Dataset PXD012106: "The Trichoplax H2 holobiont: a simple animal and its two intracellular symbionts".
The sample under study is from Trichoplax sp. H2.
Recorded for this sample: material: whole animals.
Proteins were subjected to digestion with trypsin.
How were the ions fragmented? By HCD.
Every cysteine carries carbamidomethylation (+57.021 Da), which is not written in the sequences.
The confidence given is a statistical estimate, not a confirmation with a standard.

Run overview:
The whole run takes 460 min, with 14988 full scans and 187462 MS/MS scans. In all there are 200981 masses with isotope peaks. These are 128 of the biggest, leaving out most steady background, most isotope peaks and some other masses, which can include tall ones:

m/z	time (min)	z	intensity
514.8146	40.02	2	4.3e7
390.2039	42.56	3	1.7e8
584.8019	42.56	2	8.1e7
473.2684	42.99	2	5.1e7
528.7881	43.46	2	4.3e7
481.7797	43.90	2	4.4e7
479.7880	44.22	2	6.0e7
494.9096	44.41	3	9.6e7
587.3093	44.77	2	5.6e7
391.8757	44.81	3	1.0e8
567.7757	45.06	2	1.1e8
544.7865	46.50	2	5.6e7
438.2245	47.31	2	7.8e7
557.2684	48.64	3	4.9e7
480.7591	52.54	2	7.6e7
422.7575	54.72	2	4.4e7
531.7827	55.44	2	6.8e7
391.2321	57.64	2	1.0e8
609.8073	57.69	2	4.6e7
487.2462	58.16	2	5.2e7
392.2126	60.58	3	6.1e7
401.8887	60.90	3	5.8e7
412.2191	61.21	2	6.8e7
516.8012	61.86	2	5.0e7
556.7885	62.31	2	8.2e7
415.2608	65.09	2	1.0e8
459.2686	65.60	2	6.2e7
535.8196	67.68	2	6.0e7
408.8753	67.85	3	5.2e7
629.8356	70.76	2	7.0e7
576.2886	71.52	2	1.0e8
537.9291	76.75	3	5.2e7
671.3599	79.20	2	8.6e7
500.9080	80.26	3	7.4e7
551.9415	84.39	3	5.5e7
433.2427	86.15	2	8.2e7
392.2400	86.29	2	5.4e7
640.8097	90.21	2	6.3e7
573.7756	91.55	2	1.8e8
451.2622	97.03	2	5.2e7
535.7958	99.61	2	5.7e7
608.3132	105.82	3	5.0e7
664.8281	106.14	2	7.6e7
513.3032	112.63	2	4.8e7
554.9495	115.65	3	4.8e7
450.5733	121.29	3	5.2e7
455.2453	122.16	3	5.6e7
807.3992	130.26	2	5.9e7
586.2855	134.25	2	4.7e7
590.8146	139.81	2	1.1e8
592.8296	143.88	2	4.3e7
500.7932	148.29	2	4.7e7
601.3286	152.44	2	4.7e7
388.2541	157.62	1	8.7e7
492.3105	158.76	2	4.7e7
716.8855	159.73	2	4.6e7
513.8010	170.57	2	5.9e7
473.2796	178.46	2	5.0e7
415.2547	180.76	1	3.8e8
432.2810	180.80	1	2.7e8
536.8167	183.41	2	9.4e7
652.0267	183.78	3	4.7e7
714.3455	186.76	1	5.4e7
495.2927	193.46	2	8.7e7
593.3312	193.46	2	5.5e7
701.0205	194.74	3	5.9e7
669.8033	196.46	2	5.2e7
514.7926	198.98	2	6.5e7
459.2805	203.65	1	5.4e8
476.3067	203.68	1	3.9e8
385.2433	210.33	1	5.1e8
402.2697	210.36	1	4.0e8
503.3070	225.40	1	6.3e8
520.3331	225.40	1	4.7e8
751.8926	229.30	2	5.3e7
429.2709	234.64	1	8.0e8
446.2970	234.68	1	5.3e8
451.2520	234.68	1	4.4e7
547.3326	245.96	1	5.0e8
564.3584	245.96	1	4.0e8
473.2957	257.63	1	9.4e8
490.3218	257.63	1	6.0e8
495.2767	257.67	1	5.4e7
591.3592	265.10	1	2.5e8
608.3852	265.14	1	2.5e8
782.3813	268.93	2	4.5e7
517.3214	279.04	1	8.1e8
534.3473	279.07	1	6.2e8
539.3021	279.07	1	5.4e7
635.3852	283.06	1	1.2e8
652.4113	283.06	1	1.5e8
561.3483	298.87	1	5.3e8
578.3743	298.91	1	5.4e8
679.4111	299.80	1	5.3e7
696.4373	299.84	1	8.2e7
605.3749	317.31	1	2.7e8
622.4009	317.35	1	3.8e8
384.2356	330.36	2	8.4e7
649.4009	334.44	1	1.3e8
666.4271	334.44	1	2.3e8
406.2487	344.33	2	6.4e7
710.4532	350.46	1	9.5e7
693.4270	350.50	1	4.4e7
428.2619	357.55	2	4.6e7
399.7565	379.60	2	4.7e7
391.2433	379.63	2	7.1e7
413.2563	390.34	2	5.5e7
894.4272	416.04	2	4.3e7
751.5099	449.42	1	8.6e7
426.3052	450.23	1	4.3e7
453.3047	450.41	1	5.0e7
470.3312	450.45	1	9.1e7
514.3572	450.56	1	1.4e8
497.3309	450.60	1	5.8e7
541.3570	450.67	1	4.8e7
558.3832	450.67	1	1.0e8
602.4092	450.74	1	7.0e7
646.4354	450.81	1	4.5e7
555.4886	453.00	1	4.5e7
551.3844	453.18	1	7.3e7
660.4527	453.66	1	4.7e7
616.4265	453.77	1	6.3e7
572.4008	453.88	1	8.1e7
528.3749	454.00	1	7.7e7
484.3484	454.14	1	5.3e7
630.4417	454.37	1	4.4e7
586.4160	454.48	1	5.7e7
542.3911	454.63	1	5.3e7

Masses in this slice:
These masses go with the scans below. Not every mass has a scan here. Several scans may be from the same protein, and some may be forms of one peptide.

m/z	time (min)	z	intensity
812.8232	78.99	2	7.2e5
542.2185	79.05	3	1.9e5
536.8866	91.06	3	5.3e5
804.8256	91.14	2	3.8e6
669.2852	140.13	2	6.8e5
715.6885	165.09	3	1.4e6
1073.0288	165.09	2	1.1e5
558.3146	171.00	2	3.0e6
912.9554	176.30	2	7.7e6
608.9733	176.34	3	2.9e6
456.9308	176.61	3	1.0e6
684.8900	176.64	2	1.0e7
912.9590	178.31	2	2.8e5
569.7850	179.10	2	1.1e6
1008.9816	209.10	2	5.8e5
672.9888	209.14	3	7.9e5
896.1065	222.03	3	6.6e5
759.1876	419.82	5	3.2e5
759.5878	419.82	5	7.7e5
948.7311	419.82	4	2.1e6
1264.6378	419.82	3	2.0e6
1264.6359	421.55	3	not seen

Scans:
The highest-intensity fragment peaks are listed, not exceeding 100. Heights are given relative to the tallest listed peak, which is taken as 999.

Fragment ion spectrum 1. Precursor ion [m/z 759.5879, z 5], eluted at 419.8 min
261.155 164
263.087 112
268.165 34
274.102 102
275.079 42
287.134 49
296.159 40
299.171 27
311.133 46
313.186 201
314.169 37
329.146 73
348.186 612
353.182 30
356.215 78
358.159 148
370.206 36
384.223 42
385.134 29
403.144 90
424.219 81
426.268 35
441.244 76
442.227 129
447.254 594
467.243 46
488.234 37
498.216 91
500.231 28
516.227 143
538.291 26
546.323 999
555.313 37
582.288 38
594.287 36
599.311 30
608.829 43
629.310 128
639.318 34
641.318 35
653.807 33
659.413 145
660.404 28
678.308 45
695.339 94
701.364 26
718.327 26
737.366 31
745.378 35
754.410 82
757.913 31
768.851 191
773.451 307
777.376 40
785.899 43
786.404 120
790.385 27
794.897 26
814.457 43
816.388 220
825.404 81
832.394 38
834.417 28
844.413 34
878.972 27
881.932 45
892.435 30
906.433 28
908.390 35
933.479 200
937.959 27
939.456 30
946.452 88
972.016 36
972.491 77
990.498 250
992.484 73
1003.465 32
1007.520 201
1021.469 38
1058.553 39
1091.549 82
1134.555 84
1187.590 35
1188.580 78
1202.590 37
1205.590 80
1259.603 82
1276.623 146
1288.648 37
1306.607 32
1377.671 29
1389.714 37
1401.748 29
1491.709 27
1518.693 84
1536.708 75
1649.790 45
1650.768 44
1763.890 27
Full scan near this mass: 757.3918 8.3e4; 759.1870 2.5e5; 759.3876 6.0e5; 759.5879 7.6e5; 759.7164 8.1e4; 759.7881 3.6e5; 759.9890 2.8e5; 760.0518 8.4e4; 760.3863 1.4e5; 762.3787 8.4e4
Plausible peptides:
1. SADELLEFSKGEETILEAQIQAIANTGCNIVVSGGK picked at isotope +2: strong
Identified fragments: y3 261.155, b3 274.102, int(CN) 275.079, int(ANT) 287.134, int(LEA-H2O) 296.159, int(IAN) 299.171, int(EAQ-H2O) 311.133, int(AQI) 313.186, int(LEA) 314.169, int(EAQ) 329.146, y4 348.186, int(ELL) 356.215, int(DEL) 358.159, int(QIQ) 370.206, int(QAIA) 384.223, b4-H2O 385.134, b4 403.144, int(IQAI) 426.268, int(AQIQ) 441.244, int(LEAQ) 442.227, y5 447.254, y9 2+ 467.243, a5 488.234, b5-H2O 498.216, b5 516.227, y6 546.323, y12-H2O 2+ 594.287, b6 629.310, b12 2+ 653.807, y7 659.413, b13 2+ 718.327, b14 2+ 768.851, y8 773.451, y16-H2O 2+ 785.899, y16-NH3 2+ 786.404, y16 2+ 794.897, b15-H2O 2+ 816.388, b15 2+ 825.404, b16 2+ 881.932, y9 933.479, b17 2+ 946.452, y10-H2O 972.491, y10 990.498, y11 1091.549, y12-H2O 1187.590, y12 1205.590, y13-NH3 1259.603, y13 1276.623, b12 1306.607, y14 1389.714, b14-H2O 1518.693, b14 1536.708, b15 1649.790

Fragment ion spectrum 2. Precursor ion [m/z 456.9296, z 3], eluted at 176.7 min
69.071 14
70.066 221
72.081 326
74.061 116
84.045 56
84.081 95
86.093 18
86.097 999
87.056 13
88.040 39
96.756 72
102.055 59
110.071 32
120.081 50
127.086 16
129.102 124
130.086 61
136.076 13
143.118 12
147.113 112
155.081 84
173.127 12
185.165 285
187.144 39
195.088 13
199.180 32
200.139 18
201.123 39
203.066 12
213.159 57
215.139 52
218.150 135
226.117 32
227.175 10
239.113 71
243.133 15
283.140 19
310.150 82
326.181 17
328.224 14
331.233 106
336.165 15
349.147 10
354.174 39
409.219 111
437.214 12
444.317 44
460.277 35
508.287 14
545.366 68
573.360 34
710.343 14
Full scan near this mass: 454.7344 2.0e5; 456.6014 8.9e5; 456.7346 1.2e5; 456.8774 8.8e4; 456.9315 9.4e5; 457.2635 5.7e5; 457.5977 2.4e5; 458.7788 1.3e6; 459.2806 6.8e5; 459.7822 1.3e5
Plausible peptides:
1. LVPGAGATEIELAK: strong
Identified fragments: imm. P 70.066, imm. V 72.081, y1 2+ 74.061, imm. E-H2O 84.045, imm. K-NH3 84.081, imm. L/I 86.097, imm. E 102.055, int(PG-CO) 127.086, y1-H2O 129.102, y1-NH3 130.086, y1 147.113, int(PG) 155.081, a2 185.165, y2-H2O 200.139, y2-NH3 201.123, b2 213.159, int(EI-CO) 215.139, y2 218.150, int(PGA) 226.117, int(EI) 243.133, int(PGAG) 283.140, y3 331.233, int(PGAGA) 354.174, y4 460.277, y5 573.360
Likely co-fragmented peptide: THAVVSDLTLLAK [z=3] - b2 239.113, b3 310.150, b4 409.219, y4 444.317, b5 508.287, y5 545.366, b7 710.343

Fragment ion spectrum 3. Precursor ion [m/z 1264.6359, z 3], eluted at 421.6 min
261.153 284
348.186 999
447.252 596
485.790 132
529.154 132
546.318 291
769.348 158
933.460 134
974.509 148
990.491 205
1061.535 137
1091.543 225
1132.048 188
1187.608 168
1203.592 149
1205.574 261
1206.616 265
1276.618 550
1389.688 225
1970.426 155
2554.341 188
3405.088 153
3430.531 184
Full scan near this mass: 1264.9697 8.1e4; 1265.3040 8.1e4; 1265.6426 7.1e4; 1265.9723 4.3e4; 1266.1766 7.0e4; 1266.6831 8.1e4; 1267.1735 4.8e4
Plausible peptides:
1. SADELLEFSKGEETILEAQIQAIANTGCNIVVSGGK: strong
Identified fragments: y3 261.153, y4 348.186, y5 447.252, y6 546.318, y9 933.460, y10 990.491, y11 1091.543, y12 1205.574, y13 1276.618, y14 1389.688

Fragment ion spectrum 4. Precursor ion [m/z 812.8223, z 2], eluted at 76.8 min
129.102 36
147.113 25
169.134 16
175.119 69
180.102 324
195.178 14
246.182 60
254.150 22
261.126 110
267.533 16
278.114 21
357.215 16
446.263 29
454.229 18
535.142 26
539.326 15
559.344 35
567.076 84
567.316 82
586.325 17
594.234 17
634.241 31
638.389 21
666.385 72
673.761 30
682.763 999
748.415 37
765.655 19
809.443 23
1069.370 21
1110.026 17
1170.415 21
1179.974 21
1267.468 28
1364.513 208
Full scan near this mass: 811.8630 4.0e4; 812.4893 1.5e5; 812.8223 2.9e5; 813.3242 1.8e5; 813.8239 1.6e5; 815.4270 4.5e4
Plausible peptides:
1. IM[+15.9949]PPTADECGSCDR: strong
Identified fragments: y1 175.119, b2 261.126, y5 594.234, y11 2+ 634.241, y12-H2O 2+ 673.761, y12 2+ 682.763, y9 1069.370, y10 1170.415, y11 1267.468, y12 1364.513

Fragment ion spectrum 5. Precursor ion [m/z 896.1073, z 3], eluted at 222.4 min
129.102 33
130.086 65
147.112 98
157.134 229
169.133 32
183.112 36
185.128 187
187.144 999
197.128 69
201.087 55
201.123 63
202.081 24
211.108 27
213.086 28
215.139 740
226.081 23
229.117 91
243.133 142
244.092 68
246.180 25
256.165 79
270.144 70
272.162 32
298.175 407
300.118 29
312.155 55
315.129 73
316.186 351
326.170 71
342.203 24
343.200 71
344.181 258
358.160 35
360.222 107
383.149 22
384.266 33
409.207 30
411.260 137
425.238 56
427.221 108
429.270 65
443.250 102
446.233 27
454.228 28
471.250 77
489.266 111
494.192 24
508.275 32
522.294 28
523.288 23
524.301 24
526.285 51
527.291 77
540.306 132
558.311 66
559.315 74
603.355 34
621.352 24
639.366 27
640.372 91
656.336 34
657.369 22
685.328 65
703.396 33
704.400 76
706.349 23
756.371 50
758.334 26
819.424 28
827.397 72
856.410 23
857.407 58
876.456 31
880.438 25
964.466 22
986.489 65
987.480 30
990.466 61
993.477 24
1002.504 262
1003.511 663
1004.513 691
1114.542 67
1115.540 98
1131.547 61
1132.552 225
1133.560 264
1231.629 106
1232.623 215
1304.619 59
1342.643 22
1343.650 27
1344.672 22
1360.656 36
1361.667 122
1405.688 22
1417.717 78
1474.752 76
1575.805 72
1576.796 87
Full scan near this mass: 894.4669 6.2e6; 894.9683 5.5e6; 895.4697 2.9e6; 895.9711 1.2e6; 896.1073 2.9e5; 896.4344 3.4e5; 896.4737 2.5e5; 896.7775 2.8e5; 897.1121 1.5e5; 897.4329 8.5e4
Plausible peptides:
1. ALAENSGVNANEVISNLYAAHQTGDK: strong
Identified fragments: y1-H2O 129.102, y1-NH3 130.086, y1 147.112, a2 157.134, b2 185.128, b3 256.165, y6 685.328, y7 756.371, y8 827.397, b9 856.410, y16 2+ 880.438, y18-NH3 2+ 964.466, y9 990.466, y12 1304.619, parent 2+ 1343.650, y13 1417.717

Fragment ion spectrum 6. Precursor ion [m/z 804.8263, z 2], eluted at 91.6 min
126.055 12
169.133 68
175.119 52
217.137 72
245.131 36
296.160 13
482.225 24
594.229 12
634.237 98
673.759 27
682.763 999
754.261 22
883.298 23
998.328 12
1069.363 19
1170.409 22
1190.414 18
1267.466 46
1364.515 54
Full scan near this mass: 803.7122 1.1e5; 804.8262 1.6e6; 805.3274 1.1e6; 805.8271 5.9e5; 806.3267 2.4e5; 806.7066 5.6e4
Against scan 4, this peptide measures about 15.99 Da lighter. Recurring here: scan 4's y1, y5, y9, y10, y11, y11 2+, y12 and y12 2+. Moved by the same mass: scan 4's b2 to 245.131.
Plausible peptides:
1. IMPPTADECGSCDR: very strong
Identified fragments: y1 175.119, a2 217.137, b2 245.131, int(PPT) 296.160, int(PPTAD) 482.225, y5 594.229, y11 2+ 634.237, y12-H2O 2+ 673.759, y12 2+ 682.763, y6 754.261, y7 883.298, y8 998.328, y9 1069.363, y10 1170.409, y11 1267.466, y12 1364.515

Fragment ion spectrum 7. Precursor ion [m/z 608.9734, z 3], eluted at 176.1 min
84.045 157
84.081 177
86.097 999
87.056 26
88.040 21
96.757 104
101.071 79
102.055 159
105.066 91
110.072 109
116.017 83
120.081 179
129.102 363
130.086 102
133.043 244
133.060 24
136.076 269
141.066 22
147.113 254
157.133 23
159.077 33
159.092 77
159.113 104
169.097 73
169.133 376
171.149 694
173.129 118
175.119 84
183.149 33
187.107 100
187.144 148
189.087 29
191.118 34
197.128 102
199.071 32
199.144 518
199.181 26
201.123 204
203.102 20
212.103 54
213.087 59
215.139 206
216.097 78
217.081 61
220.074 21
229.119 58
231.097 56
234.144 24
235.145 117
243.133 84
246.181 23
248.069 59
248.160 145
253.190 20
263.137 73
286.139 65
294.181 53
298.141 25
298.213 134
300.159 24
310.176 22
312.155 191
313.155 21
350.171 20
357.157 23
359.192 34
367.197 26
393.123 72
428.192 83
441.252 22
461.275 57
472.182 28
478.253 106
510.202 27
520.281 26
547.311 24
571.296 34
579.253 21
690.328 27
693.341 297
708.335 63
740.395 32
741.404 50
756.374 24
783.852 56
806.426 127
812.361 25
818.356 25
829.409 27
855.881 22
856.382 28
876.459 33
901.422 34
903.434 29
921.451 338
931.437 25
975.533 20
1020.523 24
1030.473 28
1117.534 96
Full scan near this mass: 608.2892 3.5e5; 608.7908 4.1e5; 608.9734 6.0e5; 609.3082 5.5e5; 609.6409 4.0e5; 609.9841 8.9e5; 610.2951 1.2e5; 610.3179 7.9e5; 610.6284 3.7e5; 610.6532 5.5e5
Plausible peptides:
1. VVVYSCPVDISQTETK: very strong
Identified fragments: imm. E-H2O 84.045, imm. K-NH3 84.081, imm. L/I 86.097, imm. D 88.040, imm. Q 101.071, imm. E 102.055, y1-H2O 129.102, y1-NH3 130.086, imm. C(cam) 133.043, imm. Y 136.076, y1 147.113, int(PV-CO) 169.133, a2 171.149, int(IS-CO) 173.129, int(PV) 197.128, b2 199.144, int(IS) 201.123, int(TE-CO) 203.102, int(TE-H2O) 213.087, int(SQ) 216.097, int(SC-CO) 220.074, int(DI) 229.119, int(TE) 231.097, int(VY-CO) 235.145, int(SC) 248.069, y2 248.160, int(VY) 263.137, b3 298.213, int(PVD) 312.155, int(VYS) 350.171, int(CPV) 357.157, y3-H2O 359.192, b4 461.275, y4 478.253, int(VYSC) 510.202, b6-H2O 690.328, y6 693.341, b6 708.335, y7 806.426, y8-H2O 903.434, y8 921.451, y9 1020.523

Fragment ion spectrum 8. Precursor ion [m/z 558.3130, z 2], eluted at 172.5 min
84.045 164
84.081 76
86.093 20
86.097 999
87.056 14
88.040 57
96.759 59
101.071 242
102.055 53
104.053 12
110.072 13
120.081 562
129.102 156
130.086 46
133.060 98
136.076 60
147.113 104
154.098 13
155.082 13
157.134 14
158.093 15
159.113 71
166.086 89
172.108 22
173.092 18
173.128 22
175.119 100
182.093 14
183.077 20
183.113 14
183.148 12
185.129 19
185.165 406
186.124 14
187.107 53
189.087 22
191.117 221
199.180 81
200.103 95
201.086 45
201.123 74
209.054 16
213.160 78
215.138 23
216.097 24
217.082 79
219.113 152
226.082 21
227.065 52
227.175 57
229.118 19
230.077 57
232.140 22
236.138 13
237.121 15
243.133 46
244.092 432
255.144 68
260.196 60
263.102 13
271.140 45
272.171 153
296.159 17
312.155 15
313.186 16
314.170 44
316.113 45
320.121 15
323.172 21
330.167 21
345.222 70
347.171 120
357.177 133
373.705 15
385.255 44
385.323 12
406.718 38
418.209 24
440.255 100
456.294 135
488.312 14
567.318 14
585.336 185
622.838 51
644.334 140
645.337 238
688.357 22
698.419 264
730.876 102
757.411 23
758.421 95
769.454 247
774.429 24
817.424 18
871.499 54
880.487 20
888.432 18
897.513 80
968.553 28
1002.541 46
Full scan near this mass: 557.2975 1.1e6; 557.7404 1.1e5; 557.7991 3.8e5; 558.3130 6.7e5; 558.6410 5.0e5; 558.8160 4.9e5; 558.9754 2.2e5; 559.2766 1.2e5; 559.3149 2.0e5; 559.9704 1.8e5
Plausible peptides:
1. FAQALEALPR: very strong
Identified fragments: imm. E-H2O 84.045, imm. L/I 86.097, imm. Q 101.071, imm. E 102.055, imm. F 120.081, int(AL-CO) 157.134, y1-NH3 158.093, int(AQ-CO) 172.108, int(EA-CO) 173.092, y1 175.119, int(EA-H2O) 183.077, int(AL) 185.129, a2 191.117, int(AQ) 200.103, int(EA) 201.086, int(LE-CO) 215.138, b2 219.113, int(LE) 243.133, y2-NH3 255.144, int(AQA) 271.140, y2 272.171, int(ALE-H2O) 296.159, int(QAL) 313.186, int(ALE) 314.170, b3 347.171, y3 385.255, b4 418.209, y8-H2O 2+ 440.255, y4 456.294, y5 585.336, y6 698.419, y7 769.454, y8-NH3 880.487, y8 897.513, y9 968.553

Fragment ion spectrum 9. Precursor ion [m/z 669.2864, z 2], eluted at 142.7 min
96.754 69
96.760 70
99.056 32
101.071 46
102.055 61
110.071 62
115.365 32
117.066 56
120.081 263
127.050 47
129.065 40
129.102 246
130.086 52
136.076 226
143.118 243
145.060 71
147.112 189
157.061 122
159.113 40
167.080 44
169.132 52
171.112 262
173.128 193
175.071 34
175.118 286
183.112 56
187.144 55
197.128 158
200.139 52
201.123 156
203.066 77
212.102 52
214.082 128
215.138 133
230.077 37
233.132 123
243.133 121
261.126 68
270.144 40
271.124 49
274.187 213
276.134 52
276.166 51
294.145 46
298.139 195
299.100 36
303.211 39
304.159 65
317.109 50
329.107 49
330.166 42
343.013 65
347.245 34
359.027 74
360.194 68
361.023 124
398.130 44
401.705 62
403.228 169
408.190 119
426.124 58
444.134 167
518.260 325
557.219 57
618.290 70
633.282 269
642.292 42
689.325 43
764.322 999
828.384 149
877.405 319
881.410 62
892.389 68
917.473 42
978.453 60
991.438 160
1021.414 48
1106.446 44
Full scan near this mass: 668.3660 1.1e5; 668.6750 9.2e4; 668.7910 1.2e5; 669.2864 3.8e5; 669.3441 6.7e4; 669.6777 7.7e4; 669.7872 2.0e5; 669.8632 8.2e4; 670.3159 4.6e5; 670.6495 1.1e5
Plausible peptides:
1. GSSDNIMDDVER: very strong
Identified fragments: imm. E 102.055, a2 117.066, b2-H2O 127.050, b2 145.060, y1 175.118, b3-H2O 214.082, int(SDN-H2O) 299.100, y2 304.159, int(SDN) 317.109, b4-H2O 329.107, y3 403.228, b5-NH3 444.134, y4 518.260, b6-NH3 557.219, y5 633.282, y6 764.322, y7 877.405

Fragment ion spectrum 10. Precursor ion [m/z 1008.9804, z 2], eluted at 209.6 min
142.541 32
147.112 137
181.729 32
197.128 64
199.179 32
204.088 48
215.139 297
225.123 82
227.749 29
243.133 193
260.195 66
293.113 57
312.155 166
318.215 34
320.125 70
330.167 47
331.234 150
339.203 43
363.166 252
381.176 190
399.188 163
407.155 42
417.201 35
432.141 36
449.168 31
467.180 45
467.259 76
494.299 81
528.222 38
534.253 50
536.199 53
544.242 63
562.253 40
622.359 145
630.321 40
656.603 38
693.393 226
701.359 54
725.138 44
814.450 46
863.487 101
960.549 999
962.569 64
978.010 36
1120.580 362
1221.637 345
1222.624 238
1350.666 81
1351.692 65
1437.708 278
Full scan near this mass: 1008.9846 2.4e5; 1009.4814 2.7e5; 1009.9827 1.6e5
Plausible peptides:
1. EISSYSETCPGLAQYAIK: very strong
Identified fragments: y1 147.112, a2 215.139, b2-H2O 225.123, b2 243.133, y2 260.195, b3-H2O 312.155, b3 330.167, y3 331.234, int(PGLA) 339.203, int(AQY) 363.166, b4-H2O 399.188, b4 417.201, int(SYSE) 467.180, int(PGLAQ) 467.259, y4 494.299, b5-H2O 562.253, y5 622.359, int(PGLAQY) 630.321, y6 693.393, y8 863.487, y9 960.549, y10 1120.580, y11 1221.637, y12 1350.666, y13 1437.708

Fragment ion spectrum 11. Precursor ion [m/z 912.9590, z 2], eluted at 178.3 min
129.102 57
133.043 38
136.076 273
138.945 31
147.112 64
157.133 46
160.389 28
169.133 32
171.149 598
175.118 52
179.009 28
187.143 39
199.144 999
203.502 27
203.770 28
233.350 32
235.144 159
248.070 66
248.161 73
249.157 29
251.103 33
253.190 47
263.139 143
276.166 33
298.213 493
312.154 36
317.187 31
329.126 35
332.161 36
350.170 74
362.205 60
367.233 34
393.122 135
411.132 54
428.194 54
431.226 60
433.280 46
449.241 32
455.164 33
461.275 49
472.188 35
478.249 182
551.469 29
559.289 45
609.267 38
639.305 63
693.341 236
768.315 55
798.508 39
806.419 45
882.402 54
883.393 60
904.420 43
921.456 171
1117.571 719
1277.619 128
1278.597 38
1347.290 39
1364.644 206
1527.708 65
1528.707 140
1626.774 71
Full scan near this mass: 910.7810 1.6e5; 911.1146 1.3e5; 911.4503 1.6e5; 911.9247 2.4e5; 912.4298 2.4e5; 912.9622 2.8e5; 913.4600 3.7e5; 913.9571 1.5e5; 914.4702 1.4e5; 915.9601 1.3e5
The same neutral mass as scan 7, in a different charge state, but 2 min later. The peaks in common include that scan's b3, b4, y1, y2, y4, y6, y7 and y8.
Plausible peptides:
1. VVVYSCPVDISQTETK: very strong
Identified fragments: y1-H2O 129.102, imm. C(cam) 133.043, imm. Y 136.076, y1 147.112, a2 171.149, b2 199.144, int(VY-CO) 235.144, int(SC) 248.070, y2 248.161, int(YS) 251.103, int(VY) 263.139, b3 298.213, int(PVD) 312.154, int(VYS-H2O) 332.161, int(VYS) 350.170, int(VVY) 362.205, int(YSC-H2O) 393.122, int(YSC) 411.132, a4 433.280, int(VVYS) 449.241, b4 461.275, int(CPVD) 472.188, y4 478.249, y10 2+ 559.289, y11 2+ 639.305, y6 693.341, y7 806.419, y8-NH3 904.420, y8 921.456, y10 1117.571, y11 1277.619, y12 1364.644, y13 1527.708, y14 1626.774

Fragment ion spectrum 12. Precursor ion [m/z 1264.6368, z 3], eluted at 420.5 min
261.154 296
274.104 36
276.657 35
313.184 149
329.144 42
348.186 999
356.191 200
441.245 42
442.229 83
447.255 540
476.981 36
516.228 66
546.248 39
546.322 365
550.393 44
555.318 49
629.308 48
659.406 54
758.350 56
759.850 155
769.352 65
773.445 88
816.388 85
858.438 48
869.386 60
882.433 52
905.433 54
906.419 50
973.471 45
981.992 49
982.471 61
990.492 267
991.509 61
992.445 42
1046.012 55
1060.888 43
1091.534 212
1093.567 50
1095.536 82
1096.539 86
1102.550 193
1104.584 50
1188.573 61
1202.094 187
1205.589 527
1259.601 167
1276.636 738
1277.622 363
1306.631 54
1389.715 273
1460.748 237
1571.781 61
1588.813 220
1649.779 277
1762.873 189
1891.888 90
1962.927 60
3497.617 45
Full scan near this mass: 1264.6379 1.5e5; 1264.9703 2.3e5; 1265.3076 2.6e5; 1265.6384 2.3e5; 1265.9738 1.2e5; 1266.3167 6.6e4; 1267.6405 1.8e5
Same precursor as scan 3. The peaks in common include that scan's y4, y5, y6, y10, y11, y12, y13 and y14.
Plausible peptides:
1. SADELLEFSKGEETILEAQIQAIANTGCNIVVSGGK: very strong
Identified fragments: y3 261.154, b3 274.104, int(AQI) 313.184, int(EAQ) 329.144, y4 348.186, int(AQIQ) 441.245, int(LEAQ) 442.229, y5 447.255, b5 516.228, y6 546.322, b6 629.308, y7 659.406, b7 758.350, b14-H2O 2+ 759.850, y8 773.445, b15-H2O 2+ 816.388, b8 905.433, y10-NH3 973.471, b18 2+ 981.992, y10 990.492, b9 992.445, b19 2+ 1046.012, y11 1091.534, b20-H2O 2+ 1093.567, b20 2+ 1102.550, y12-NH3 1188.573, b22 2+ 1202.094, y12 1205.589, y13-NH3 1259.601, y13 1276.636, b12 1306.631, y14 1389.715, y15 1460.748, y16-NH3 1571.781, y16 1588.813, b15 1649.779, b16 1762.873, b17 1891.888, b18 1962.927

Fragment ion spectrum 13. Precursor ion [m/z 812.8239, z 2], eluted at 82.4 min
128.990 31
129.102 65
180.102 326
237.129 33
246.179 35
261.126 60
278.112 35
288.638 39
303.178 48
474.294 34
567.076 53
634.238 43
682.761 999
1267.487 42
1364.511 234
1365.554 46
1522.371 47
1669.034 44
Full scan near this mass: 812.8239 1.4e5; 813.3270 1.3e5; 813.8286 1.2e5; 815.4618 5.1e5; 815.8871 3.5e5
The same precursor as scan 4, but 6 min later. Shared peaks include that scan's b2, y11 2+, y12 and y12 2+.
Plausible peptides:
1. IM[+15.9949]PPTADECGSCDR: weak
Identified fragments: b2 261.126, y11 2+ 634.238, y12 2+ 682.761, y12 1364.511

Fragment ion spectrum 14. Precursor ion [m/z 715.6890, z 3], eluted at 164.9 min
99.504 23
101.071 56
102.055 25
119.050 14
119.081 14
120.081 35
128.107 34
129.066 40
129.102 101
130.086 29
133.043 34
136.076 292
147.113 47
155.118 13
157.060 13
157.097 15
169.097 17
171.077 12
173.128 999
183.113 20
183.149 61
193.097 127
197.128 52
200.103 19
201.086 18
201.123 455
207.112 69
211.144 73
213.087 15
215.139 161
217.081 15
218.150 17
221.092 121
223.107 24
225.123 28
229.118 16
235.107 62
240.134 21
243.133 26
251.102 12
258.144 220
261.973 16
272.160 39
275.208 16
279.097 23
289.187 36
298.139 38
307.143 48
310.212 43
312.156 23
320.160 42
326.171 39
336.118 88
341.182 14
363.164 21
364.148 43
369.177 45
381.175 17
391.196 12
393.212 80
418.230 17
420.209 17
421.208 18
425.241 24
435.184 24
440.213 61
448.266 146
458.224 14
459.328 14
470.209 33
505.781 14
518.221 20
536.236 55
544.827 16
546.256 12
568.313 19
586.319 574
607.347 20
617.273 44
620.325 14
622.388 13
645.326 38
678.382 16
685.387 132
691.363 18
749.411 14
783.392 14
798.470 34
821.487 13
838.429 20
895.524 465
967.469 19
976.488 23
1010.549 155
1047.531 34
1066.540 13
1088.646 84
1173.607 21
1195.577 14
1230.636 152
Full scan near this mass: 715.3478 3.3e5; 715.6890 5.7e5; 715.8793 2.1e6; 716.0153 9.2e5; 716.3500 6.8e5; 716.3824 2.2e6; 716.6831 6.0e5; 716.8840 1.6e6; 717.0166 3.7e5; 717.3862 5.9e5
Relative to scan 10, this peptide measures about 128.10 Da heavier. The peaks in common include scan 10's b2 and y1. Moved by the same mass: scan 10's y3 to 459.328 (y4 here), y4 to 622.388 (y5 here), y6 to 821.487 (y7 here), y9 to 1088.646 (y10 here).
Plausible peptides:
1. EISSYSETCPGLAQYAIKK: strong
Identified fragments: imm. Q 101.071, a1 102.055, y1-H2O 129.102, y1-NH3 130.086, imm. C(cam) 133.043, imm. Y 136.076, y1 147.113, a2 215.139, b2-H2O 225.123, b2 243.133, y2 275.208, b3-H2O 312.156, y4 459.328, y10 2+ 544.827, y5 622.388, y7 821.487, y10 1088.646
Likely co-fragmented peptide: TVGYDPIVPAEAAK [z=2] - b2 201.123, y2 218.150, b3 258.144, y3 289.187, y4 418.230, b4 421.208, b5 536.236, y6 586.319, y7 685.387, y8 798.470, y9 895.524, y10 1010.549, y11 1173.607, y12 1230.636

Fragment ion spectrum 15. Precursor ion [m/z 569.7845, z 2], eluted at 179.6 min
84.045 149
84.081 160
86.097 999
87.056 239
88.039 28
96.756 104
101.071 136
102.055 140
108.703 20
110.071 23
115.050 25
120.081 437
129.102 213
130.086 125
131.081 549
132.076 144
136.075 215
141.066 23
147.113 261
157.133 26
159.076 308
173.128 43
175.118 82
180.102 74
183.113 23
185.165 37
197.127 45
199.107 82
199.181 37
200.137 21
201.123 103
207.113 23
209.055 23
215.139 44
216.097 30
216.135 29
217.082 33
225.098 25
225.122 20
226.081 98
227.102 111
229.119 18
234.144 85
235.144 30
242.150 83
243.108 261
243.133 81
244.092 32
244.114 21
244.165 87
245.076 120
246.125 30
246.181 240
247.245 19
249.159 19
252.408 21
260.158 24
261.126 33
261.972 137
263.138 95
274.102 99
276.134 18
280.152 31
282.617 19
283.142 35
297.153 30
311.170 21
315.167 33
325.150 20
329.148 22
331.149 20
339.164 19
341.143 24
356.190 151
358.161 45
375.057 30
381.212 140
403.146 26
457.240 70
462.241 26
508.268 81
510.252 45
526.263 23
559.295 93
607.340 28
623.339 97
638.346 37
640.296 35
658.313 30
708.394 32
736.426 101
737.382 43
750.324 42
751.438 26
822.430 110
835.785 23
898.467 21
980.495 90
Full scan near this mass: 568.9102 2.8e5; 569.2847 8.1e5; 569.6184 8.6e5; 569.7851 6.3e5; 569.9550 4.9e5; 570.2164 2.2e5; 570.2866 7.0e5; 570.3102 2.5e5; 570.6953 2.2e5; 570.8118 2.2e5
Plausible peptides:
1. SADELLEFSK: very strong
Identified fragments: imm. E-H2O 84.045, imm. K-NH3 84.081, imm. L/I 86.097, imm. D 88.039, imm. E 102.055, imm. F 120.081, y1-H2O 129.102, y1-NH3 130.086, a2 131.081, b2-H2O 141.066, y1 147.113, b2 159.076, int(EL-CO) 215.139, y2-H2O 216.135, int(DE-CO) 217.082, int(EL-H2O) 225.122, y2 234.144, int(EL) 243.133, int(DE) 245.076, b3 274.102, int(DEL) 358.161, y3 381.212, b4 403.146, y4 510.252, y9 2+ 526.263, y5 623.339, y6 736.426, y8 980.495

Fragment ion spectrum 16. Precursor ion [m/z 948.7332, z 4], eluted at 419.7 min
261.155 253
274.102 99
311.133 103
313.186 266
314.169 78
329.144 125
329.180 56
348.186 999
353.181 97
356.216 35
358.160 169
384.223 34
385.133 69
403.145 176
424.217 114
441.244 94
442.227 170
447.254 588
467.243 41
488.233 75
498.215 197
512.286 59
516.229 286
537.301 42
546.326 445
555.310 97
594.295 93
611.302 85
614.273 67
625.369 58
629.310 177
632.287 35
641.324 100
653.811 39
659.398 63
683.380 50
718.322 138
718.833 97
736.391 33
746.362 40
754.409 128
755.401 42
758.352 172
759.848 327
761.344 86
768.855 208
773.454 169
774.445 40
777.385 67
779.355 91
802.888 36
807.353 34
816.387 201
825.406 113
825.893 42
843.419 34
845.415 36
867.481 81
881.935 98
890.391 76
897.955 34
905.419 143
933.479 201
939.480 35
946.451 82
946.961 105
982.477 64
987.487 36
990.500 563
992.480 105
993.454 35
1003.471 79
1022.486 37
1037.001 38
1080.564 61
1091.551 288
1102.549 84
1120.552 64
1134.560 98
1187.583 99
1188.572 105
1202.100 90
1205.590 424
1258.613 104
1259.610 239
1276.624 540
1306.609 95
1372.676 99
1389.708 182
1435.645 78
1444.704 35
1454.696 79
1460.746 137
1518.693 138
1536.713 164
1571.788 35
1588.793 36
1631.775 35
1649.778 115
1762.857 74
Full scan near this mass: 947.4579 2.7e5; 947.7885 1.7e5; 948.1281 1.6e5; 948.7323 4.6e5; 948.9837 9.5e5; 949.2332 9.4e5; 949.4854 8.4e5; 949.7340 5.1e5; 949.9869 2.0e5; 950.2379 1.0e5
Same neutral mass as scan 12, at another charge. The peaks in common include that scan's y8, y10, y11, y12, y13, y14, y15 and y16.
Plausible peptides:
1. SADELLEFSKGEETILEAQIQAIANTGCNIVVSGGK: very strong
Identified fragments: y3 261.155, b3 274.102, int(EAQ-H2O) 311.133, int(AQI) 313.186, int(LEA) 314.169, int(EAQ) 329.144, y4 348.186, int(ELL) 356.216, int(DEL) 358.160, int(QAIA) 384.223, b4-H2O 385.133, b4 403.145, int(AQIQ) 441.244, int(LEAQ) 442.227, y5 447.254, y9 2+ 467.243, a5 488.233, b5-H2O 498.215, b5 516.229, y6 546.326, y12-H2O 2+ 594.295, b6-H2O 611.302, b6 629.310, b12 2+ 653.811, y7 659.398, b13 2+ 718.322, b7 758.352, b14-H2O 2+ 759.848, b14 2+ 768.855, y8 773.454, b15-H2O 2+ 816.387, b15 2+ 825.406, b16 2+ 881.935, b8 905.419, y9 933.479, b17 2+ 946.451, b17 2+ isotope 946.961, y10 990.500, b19-H2O 2+ 1037.001, y11 1091.551, b20 2+ 1102.549, b10 1120.552, y12-H2O 1187.583, y12-NH3 1188.572, b22 2+ 1202.100, y12 1205.590, y13-H2O 1258.613, y13-NH3 1259.610, y13 1276.624, b12 1306.609, y14-NH3 1372.676, y14 1389.708, b13 1435.645, y15 1460.746, b14-H2O 1518.693, b14 1536.713, y16-NH3 1571.788, y16 1588.793, b15-H2O 1631.775, b15 1649.778, b16 1762.857

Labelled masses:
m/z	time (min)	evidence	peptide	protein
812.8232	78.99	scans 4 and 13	IM[+15.9949]PPTADECGSCDR	T-complex protein 1 subunit theta (B3RYD2)
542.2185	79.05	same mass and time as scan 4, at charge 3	IM[+15.9949]PPTADECGSCDR	T-complex protein 1 subunit theta (B3RYD2)
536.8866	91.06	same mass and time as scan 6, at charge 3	IMPPTADECGSCDR	T-complex protein 1 subunit theta (B3RYD2)
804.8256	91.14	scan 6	IMPPTADECGSCDR	T-complex protein 1 subunit theta (B3RYD2)
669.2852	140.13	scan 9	GSSDNIMDDVER	T-complex protein 1 subunit theta (B3RYD2)
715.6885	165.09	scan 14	EISSYSETCPGLAQYAIKK	T-complex protein 1 subunit theta (B3RYD2)
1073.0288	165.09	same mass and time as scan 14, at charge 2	EISSYSETCPGLAQYAIKK	T-complex protein 1 subunit theta (B3RYD2)
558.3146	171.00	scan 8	FAQALEALPR	T-complex protein 1 subunit theta (B3RYD2)
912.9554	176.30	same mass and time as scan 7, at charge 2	VVVYSCPVDISQTETK	T-complex protein 1 subunit theta (B3RYD2)
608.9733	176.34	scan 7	VVVYSCPVDISQTETK	T-complex protein 1 subunit theta (B3RYD2)
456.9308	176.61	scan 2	LVPGAGATEIELAK	T-complex protein 1 subunit theta (B3RYD2)
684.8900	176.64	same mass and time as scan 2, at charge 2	LVPGAGATEIELAK	T-complex protein 1 subunit theta (B3RYD2)
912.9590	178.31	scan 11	VVVYSCPVDISQTETK	T-complex protein 1 subunit theta (B3RYD2)
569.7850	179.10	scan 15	SADELLEFSK	T-complex protein 1 subunit theta (B3RYD2)
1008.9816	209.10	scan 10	EISSYSETCPGLAQYAIK	T-complex protein 1 subunit theta (B3RYD2)
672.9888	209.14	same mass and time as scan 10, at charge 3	EISSYSETCPGLAQYAIK	T-complex protein 1 subunit theta (B3RYD2)
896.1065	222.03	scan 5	ALAENSGVNANEVISNLYAAHQTGDK	T-complex protein 1 subunit theta (B3RYD2)
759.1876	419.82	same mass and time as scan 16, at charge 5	SADELLEFSKGEETILEAQIQAIANTGCNIVVSGGK	T-complex protein 1 subunit theta (B3RYD2)
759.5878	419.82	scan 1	SADELLEFSKGEETILEAQIQAIANTGCNIVVSGGK picked at isotope +2	T-complex protein 1 subunit theta (B3RYD2)
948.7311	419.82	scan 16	SADELLEFSKGEETILEAQIQAIANTGCNIVVSGGK	T-complex protein 1 subunit theta (B3RYD2)
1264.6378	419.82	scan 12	SADELLEFSKGEETILEAQIQAIANTGCNIVVSGGK	T-complex protein 1 subunit theta (B3RYD2)
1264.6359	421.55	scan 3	SADELLEFSKGEETILEAQIQAIANTGCNIVVSGGK	T-complex protein 1 subunit theta (B3RYD2)

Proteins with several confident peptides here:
- Scans 1, 2, 3, 4, 5, 6, 7, 8, 9, 10, 11, 12, 14, 15 and 16: 10 peptides of T-complex protein 1 subunit theta (TRIADDRAFT_25783, B3RYD2, Trichoplax adhaerens). These scans cover residues 240-255, 262-297, 337-350, 379-390 and 408-476 of its 544 residues. Scan 13 may belong here too.